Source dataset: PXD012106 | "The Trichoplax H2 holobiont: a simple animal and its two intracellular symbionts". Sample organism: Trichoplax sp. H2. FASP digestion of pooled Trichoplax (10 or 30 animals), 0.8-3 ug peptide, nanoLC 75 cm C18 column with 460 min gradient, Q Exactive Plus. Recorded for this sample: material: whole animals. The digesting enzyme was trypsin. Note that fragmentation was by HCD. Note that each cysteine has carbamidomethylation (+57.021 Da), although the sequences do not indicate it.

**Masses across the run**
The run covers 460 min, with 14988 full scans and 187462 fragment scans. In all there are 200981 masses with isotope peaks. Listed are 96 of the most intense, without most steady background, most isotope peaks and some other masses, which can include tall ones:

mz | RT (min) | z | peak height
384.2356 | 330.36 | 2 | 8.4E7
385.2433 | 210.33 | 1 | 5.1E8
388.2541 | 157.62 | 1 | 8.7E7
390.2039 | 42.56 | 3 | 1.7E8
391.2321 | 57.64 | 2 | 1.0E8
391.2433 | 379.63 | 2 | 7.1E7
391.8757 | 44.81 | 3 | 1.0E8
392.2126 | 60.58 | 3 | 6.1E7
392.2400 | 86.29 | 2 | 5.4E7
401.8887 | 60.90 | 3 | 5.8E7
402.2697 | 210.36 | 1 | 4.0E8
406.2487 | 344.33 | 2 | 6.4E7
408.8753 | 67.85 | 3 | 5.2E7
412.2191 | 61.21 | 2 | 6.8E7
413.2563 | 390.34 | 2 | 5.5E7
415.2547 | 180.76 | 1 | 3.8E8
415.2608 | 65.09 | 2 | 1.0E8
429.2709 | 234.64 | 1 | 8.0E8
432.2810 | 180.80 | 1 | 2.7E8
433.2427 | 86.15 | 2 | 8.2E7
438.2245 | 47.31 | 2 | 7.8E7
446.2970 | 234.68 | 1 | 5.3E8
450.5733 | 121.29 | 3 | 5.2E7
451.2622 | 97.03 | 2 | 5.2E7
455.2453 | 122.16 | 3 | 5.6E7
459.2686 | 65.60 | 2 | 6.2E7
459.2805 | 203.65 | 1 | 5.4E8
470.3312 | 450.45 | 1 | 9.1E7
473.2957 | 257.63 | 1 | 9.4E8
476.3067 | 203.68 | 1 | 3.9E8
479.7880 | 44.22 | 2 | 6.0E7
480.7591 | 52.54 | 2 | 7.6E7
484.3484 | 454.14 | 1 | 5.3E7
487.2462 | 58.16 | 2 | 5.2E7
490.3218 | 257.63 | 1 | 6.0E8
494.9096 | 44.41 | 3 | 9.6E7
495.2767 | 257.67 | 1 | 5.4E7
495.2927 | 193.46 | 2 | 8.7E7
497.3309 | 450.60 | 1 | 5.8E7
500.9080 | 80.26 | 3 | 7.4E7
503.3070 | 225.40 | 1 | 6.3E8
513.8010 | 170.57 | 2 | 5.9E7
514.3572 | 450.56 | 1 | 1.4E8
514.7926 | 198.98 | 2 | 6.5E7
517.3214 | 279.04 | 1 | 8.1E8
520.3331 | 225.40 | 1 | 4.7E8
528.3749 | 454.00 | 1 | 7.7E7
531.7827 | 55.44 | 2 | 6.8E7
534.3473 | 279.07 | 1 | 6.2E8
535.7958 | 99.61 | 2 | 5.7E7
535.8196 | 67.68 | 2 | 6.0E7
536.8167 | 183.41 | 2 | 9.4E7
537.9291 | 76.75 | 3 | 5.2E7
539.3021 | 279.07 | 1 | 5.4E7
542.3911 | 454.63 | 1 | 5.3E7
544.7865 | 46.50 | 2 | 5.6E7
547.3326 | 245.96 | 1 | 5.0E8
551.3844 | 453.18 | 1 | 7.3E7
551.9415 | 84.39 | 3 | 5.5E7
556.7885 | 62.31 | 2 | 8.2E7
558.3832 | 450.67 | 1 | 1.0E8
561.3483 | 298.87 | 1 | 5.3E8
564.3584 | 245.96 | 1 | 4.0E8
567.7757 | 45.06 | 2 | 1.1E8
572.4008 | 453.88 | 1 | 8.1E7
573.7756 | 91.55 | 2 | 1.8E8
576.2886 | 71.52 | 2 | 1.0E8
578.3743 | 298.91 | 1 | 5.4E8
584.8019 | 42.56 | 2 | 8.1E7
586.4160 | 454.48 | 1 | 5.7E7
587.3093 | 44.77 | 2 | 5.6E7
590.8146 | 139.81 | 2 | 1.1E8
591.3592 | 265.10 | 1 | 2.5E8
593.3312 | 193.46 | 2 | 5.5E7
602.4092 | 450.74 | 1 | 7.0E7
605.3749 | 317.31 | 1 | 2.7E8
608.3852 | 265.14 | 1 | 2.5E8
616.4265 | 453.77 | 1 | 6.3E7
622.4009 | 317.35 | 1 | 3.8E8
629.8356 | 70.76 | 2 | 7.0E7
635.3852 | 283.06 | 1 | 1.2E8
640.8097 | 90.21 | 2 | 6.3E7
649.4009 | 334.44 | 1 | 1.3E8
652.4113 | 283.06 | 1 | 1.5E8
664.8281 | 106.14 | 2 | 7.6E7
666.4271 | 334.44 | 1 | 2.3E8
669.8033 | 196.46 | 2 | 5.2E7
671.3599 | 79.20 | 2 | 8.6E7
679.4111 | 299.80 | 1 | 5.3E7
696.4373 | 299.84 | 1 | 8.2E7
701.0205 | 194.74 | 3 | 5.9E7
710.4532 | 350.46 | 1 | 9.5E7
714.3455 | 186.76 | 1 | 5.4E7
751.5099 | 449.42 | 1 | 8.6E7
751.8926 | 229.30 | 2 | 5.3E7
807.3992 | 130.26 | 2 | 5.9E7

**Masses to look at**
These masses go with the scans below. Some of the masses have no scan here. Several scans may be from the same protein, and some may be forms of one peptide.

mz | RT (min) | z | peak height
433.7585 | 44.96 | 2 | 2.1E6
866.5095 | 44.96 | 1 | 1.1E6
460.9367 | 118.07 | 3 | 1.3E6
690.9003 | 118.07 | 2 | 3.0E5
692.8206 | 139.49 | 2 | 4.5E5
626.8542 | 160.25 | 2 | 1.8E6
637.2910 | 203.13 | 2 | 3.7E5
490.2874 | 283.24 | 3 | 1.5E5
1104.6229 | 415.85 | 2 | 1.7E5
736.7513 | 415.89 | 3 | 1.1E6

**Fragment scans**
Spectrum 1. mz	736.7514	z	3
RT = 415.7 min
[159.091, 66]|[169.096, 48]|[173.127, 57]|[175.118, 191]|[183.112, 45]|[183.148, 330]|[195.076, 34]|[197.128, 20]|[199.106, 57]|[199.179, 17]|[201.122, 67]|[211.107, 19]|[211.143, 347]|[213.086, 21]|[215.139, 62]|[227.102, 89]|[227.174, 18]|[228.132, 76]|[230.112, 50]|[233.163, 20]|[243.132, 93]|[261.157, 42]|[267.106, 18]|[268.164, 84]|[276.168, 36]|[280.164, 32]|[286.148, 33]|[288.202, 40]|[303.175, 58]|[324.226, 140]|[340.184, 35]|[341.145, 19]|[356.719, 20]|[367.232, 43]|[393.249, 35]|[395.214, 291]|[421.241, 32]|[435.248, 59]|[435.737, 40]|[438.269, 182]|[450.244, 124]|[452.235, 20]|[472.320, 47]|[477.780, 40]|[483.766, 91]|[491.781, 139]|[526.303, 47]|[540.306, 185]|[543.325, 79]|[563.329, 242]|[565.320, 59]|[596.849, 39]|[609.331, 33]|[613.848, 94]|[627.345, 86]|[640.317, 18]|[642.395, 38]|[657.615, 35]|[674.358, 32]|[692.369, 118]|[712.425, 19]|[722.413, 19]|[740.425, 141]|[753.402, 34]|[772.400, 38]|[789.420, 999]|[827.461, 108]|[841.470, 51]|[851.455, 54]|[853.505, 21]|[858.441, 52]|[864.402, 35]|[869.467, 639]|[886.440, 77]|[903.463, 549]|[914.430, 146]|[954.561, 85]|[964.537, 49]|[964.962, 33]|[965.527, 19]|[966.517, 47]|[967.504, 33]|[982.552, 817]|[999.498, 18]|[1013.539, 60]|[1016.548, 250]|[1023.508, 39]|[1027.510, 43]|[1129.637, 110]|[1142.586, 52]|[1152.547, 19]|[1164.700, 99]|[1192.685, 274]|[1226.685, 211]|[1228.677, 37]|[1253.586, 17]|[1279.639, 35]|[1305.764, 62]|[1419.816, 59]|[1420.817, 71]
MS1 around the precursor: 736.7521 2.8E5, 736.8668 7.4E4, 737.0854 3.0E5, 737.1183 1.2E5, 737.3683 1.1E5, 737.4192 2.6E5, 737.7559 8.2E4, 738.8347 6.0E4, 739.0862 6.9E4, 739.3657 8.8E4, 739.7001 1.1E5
Assigned peaks:
789.420: y6
982.552: b8
869.467: b7
903.463: y7
211.143: int(LP)
183.148: int(LP-CO)
395.214: y6(2+)
1192.685: b10
1016.548: y8
563.329: y4
1226.685: y10
175.118: y1
540.306: b9(2+)
438.269: int(PLLN)
740.425: b6
324.226: int(LPL)
491.781: b8(2+)
450.244: y3
692.369: y5
1129.637: y9
1164.700: a10
613.848: y10(2+)
243.132: b2
227.102: int(PE)
627.345: b5
954.561: a8
886.440: y7-NH3
228.132: int(LN)
1420.817: b12 iso1
215.139: a2
1305.764: b11
565.320: y9(2+)
1419.816: b12
303.175: y2
199.106: int(PE-CO)
851.455: b7-H2O
841.470: a7
964.537: b8-H2O
261.157: int(LF)
596.849: b10(2+)
772.400: y6-NH3
340.184: int(ELP)
286.148: y2-NH3
609.331: b5-H2O
674.358: y5-H2O
233.163: int(LF-CO)
452.235: y7(2+)
341.145: int(NPE)
722.413: b6-H2O
965.527: b8-NH3
227.174: int(LL)
199.179: int(LL-CO)
Suggested sequence: ELREVIELPLLNPELFQR
Conf.: 0.99
Source protein: AAA+ ATPase domain-containing protein (TRIADDRAFT_63181, B3RLH5, Trichoplax adhaerens)

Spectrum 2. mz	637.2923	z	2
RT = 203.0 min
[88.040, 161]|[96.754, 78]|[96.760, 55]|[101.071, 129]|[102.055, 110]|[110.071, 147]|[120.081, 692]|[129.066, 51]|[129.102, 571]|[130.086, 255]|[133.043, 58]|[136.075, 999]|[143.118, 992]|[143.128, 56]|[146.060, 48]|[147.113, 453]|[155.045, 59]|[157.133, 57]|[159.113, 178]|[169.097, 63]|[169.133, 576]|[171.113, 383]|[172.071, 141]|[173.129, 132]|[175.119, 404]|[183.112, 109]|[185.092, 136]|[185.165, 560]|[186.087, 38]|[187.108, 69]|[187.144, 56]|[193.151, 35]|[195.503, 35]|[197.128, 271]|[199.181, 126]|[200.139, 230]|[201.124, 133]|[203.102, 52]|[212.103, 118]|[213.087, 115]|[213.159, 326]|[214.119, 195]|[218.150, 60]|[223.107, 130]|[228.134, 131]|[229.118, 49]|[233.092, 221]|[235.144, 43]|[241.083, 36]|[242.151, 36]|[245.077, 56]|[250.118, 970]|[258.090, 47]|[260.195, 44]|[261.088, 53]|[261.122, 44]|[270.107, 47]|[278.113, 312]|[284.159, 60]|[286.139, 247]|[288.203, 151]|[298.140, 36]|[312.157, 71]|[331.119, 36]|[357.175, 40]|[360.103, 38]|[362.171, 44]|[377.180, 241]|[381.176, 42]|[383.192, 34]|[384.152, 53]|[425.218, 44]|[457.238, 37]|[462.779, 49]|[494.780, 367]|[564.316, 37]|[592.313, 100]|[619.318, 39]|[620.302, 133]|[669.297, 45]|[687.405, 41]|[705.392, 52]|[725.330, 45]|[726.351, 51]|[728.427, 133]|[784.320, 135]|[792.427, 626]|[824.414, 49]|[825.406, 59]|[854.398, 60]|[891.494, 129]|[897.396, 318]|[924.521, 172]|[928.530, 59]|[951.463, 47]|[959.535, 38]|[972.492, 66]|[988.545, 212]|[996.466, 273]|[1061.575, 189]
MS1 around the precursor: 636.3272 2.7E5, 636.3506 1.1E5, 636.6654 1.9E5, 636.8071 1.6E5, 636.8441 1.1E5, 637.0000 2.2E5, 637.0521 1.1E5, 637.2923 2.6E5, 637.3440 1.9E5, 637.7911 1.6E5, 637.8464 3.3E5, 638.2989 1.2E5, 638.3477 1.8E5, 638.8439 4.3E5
Assigned peaks:
136.075: Y immonium
250.118: a2
120.081: F immonium
129.102: y1-H2O
147.113: y1
897.396: y7
278.113: b2
996.466: y8
130.086: y1-NH3
377.180: b3
88.040: D immonium
784.320: y6
102.055: E immonium
261.088: b2-NH3
384.152: y6-NH3(2+)
669.297: y5
261.122: y2-NH3
425.218: y3
360.103: int(DED)
Suggested sequence: NYVIDEDFMK
Conf.: 0.99
Source protein: AAA+ ATPase domain-containing protein (TRIADDRAFT_63181, B3RLH5, Trichoplax adhaerens)
Probably mixed in: GIDPVSLNM[Oxidation]LAK [z=2] - b2 171.113, y2 218.150, b3 286.139, b4 383.192, y5 592.313, y6 705.392, y7 792.427, y8 891.494, y9 988.545

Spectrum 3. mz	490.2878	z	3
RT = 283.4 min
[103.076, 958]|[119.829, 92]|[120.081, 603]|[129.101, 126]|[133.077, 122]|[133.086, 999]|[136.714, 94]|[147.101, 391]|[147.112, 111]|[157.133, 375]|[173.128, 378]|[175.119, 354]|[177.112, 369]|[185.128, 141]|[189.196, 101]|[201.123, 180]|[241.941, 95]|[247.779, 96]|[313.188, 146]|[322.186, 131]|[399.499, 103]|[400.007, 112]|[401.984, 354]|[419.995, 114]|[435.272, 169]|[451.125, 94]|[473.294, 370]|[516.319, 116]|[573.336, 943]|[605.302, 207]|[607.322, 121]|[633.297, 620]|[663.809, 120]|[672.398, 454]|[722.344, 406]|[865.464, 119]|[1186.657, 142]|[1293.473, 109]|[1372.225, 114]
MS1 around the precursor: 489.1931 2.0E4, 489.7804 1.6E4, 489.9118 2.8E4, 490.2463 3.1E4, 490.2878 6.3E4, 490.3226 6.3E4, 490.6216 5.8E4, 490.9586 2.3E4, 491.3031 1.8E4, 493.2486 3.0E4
Assigned peaks:
573.336: y5
672.398: y6
157.133: a2
175.119: y1
313.188: b3
185.128: b2
516.319: y4
Suggested sequence: ALQSVGQIVGEVLR
Conf.: 0.90
Source protein: AAA+ ATPase domain-containing protein (TRIADDRAFT_63181, B3RLH5, Trichoplax adhaerens)

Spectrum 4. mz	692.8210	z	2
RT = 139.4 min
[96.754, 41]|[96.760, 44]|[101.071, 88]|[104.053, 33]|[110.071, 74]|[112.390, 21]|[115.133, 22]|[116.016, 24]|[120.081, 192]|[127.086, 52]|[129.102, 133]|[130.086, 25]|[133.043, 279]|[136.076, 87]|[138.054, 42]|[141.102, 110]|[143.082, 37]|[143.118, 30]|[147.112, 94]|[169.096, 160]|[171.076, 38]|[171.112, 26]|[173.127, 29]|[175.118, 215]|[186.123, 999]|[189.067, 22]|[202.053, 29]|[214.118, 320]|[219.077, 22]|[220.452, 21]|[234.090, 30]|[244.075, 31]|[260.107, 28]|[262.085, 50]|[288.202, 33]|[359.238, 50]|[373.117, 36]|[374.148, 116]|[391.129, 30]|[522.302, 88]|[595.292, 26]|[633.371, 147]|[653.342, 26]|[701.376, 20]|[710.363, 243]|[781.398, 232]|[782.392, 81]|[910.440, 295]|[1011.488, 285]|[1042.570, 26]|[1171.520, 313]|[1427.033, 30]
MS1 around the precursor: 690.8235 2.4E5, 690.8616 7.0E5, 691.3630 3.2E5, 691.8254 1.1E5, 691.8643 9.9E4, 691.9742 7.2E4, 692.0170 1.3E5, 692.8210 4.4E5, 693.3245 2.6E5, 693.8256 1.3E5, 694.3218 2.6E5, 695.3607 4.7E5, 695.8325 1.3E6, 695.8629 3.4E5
Assigned peaks:
186.123: a2
214.118: b2
1171.520: y10
910.440: y8
1011.488: y9
133.043: C(cam) immonium
710.363: y6
781.398: y7
175.118: y1
374.148: b3
522.302: y4
136.076: Y immonium
262.085: int(CT)
359.238: y3
373.117: int(CTE-H2O)
288.202: y2
104.053: M immonium
244.075: int(CT-H2O)
391.129: int(CTE)
234.090: int(CT-CO)
260.107: int(VC)
653.342: y5
189.067: int(GM)
Suggested sequence: NVCTEAGMYAIR
Conf.: 0.99
Source protein: AAA+ ATPase domain-containing protein (TRIADDRAFT_63181, B3RLH5, Trichoplax adhaerens)

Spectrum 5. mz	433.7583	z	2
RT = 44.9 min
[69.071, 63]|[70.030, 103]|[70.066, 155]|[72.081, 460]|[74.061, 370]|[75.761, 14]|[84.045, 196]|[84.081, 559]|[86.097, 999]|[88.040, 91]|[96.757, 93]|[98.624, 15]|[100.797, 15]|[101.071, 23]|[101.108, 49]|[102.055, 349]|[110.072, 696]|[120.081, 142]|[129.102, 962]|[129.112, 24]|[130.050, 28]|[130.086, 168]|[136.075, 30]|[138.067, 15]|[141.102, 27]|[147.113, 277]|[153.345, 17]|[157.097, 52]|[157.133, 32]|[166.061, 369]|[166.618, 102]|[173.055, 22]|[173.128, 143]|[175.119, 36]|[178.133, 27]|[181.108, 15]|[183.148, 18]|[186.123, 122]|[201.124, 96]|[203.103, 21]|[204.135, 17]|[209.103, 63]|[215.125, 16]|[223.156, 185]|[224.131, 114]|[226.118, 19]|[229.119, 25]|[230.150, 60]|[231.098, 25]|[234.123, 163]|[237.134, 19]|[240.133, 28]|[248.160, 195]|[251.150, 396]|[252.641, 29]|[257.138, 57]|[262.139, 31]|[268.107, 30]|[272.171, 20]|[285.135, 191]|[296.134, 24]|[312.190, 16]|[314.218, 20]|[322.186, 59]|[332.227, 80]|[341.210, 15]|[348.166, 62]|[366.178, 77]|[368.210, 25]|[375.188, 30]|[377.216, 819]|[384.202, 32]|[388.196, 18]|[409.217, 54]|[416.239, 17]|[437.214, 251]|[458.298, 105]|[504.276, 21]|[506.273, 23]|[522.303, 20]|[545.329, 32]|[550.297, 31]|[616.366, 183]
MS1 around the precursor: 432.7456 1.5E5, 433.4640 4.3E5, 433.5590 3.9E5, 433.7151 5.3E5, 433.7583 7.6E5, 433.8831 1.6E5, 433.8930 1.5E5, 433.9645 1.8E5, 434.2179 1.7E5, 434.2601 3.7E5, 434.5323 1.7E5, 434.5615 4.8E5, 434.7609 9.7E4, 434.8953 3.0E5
Assigned peaks:
86.097: L/I immonium
129.102: y1-H2O
377.216: y7(2+)
110.072: H immonium
84.081: K-NH3 immonium
251.150: b2
74.061: T immonium
147.113: y1
248.160: y2
223.156: a2
616.366: y6
130.086: y1-NH3
70.066: P immonium
458.298: y4
209.103: int(HA)
230.150: y2-H2O
322.186: b3
409.217: b4
101.108: K immonium
545.329: y5
368.210: y7-H2O(2+)
296.134: int(HAS)
506.273: b5
312.190: int(PIT)
181.108: int(HA-CO)
Suggested sequence: IHASPITK
Conf.: 0.99
Source protein: AAA+ ATPase domain-containing protein (TRIADDRAFT_63181, B3RLH5, Trichoplax adhaerens)

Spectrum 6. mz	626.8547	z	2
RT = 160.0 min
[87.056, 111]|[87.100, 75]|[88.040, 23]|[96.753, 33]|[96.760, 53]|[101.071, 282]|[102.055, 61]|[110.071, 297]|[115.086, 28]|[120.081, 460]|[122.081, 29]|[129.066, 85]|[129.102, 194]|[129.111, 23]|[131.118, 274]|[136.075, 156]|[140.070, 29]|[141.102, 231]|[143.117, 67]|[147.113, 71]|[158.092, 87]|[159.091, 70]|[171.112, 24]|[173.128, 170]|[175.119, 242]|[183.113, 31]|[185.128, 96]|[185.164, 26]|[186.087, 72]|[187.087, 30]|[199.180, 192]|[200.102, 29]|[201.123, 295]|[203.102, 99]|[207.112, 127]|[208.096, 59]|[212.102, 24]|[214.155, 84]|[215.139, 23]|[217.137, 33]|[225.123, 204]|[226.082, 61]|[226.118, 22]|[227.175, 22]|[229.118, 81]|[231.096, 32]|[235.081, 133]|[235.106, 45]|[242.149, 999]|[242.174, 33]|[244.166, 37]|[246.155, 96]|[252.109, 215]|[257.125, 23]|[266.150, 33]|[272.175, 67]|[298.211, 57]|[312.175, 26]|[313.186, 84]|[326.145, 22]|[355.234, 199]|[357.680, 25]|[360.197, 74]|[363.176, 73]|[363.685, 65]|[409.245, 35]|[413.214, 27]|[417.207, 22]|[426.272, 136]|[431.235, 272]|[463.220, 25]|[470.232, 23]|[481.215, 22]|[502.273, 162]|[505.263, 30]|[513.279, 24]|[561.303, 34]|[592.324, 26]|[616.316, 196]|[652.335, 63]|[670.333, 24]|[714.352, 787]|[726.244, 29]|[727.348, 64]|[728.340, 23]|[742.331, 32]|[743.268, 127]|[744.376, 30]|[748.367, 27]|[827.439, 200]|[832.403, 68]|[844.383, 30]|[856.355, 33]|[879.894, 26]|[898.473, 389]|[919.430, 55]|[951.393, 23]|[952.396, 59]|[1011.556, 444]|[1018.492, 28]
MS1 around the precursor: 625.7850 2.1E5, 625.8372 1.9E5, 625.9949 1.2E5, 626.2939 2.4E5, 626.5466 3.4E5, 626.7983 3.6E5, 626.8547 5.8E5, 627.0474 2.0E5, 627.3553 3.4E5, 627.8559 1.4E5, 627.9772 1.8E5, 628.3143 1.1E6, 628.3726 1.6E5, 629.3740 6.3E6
Assigned peaks:
242.149: b2
714.352: y6
1011.556: y9
898.473: y8
101.071: Q immonium
175.119: y1
225.123: b2-NH3
827.439: y7
355.234: b3
426.272: b4
87.056: N immonium
246.155: y2
158.092: y1-NH3
214.155: a2
313.186: int(QIA)
102.055: E immonium
298.211: int(IAL)
409.245: b4-NH3
561.303: y10-H2O(2+)
357.680: y6(2+)
Suggested sequence: IQIALPNEQAR
Conf.: 0.99
Source protein: AAA+ ATPase domain-containing protein (TRIADDRAFT_63181, B3RLH5, Trichoplax adhaerens)

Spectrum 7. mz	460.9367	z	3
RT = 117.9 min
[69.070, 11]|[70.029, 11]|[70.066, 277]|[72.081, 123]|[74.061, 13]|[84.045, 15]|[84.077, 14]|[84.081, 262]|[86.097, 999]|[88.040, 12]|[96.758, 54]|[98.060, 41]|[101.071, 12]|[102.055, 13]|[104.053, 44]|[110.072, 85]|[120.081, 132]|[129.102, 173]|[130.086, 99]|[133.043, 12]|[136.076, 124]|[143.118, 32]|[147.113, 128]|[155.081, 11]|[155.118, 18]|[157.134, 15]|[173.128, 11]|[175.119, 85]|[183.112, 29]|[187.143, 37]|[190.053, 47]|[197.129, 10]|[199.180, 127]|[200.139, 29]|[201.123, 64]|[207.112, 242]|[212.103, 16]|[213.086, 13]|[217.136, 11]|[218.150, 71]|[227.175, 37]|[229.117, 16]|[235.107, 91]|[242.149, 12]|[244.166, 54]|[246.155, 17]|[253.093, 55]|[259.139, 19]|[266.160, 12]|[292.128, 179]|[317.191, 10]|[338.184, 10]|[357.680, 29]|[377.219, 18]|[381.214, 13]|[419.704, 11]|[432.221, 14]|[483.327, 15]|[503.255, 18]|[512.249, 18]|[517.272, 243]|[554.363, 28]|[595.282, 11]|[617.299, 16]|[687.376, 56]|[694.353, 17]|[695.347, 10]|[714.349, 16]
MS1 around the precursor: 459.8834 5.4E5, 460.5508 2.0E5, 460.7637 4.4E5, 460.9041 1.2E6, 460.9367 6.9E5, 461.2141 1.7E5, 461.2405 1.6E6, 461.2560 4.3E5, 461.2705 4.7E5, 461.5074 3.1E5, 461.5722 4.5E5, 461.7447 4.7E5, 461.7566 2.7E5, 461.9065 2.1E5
Compared with scan 6, the neutral mass is about 128.09 Da heavier. The peaks in common include that scan's y1, y2, y6 and y6(2+). Moved by the same mass: that scan's b3 to 483.327 (b4 here), b4 to 554.363 (b5 here).
Assigned peaks:
86.097: L/I immonium
70.066: P immonium
84.081: K-NH3 immonium
175.119: y1
357.680: y6(2+)
554.363: b5
503.255: y4
246.155: y2
617.299: y5
714.349: y6
483.327: b4
84.045: E-H2O immonium
102.055: E immonium
101.071: Q immonium
Suggested sequence: KIQIALPNEQAR
Conf.: 0.99
Source protein: AAA+ ATPase domain-containing protein (TRIADDRAFT_63181, B3RLH5, Trichoplax adhaerens)

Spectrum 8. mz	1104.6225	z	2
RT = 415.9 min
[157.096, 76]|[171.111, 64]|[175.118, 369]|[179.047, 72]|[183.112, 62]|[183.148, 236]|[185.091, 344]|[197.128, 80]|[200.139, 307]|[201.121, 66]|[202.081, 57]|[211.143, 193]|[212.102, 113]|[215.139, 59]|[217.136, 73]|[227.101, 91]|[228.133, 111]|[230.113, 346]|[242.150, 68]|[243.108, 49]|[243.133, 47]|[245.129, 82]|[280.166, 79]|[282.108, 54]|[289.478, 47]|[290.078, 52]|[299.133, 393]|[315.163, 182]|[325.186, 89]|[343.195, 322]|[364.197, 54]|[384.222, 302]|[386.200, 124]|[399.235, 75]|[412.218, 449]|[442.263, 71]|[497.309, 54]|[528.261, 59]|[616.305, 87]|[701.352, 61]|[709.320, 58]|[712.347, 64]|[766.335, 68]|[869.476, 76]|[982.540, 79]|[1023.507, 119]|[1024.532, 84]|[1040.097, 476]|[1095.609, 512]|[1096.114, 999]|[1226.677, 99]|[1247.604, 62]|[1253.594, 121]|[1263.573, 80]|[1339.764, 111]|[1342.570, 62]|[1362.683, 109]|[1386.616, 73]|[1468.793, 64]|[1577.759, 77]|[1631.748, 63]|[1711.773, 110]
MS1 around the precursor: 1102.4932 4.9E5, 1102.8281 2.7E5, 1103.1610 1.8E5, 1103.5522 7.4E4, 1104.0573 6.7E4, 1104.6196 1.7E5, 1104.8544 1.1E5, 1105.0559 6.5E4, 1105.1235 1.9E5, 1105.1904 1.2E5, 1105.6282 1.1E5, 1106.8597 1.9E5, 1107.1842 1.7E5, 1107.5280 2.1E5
Same neutral mass as scan 1, at another charge and at about the same time. Shared peaks include that scan's b2, b7, b8, y1 and y10.
Assigned peaks:
1096.114: precursor-NH3(2+)
1095.609: precursor-H2O(2+)
1040.097: y17(2+)
175.118: y1
1339.764: y11
1226.677: y10
325.186: int(LNP)
982.540: b8
869.476: b7
399.235: b3
1468.793: y12
215.139: a2
243.133: b2
Suggested sequence: ELREVIELPLLNPELFQR
Conf.: 0.90
Source protein: AAA+ ATPase domain-containing protein (TRIADDRAFT_63181, B3RLH5, Trichoplax adhaerens)

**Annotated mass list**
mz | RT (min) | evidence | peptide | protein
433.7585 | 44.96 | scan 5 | IHASPITK | AAA+ ATPase domain-containing protein (B3RLH5)
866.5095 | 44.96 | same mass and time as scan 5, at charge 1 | IHASPITK | AAA+ ATPase domain-containing protein (B3RLH5)
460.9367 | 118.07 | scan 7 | KIQIALPNEQAR | AAA+ ATPase domain-containing protein (B3RLH5)
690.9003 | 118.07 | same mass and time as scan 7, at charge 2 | KIQIALPNEQAR | AAA+ ATPase domain-containing protein (B3RLH5)
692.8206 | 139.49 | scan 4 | NVCTEAGMYAIR | AAA+ ATPase domain-containing protein (B3RLH5)
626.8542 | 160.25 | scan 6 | IQIALPNEQAR | AAA+ ATPase domain-containing protein (B3RLH5)
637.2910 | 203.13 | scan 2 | NYVIDEDFMK | AAA+ ATPase domain-containing protein (B3RLH5)
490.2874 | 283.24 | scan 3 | ALQSVGQIVGEVLR | AAA+ ATPase domain-containing protein (B3RLH5)
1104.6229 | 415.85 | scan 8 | ELREVIELPLLNPELFQR | AAA+ ATPase domain-containing protein (B3RLH5)
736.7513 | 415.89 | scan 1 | ELREVIELPLLNPELFQR | AAA+ ATPase domain-containing protein (B3RLH5)

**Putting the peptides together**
- Scans 1, 2, 3, 4, 5, 6, 7 and 8: 7 peptides of AAA+ ATPase domain-containing protein (TRIADDRAFT_63181, B3RLH5, Trichoplax adhaerens). These scans cover residues 47-60, 142-159, 296-307, 313-320, 343-354 and 358-367 of its 387 residues.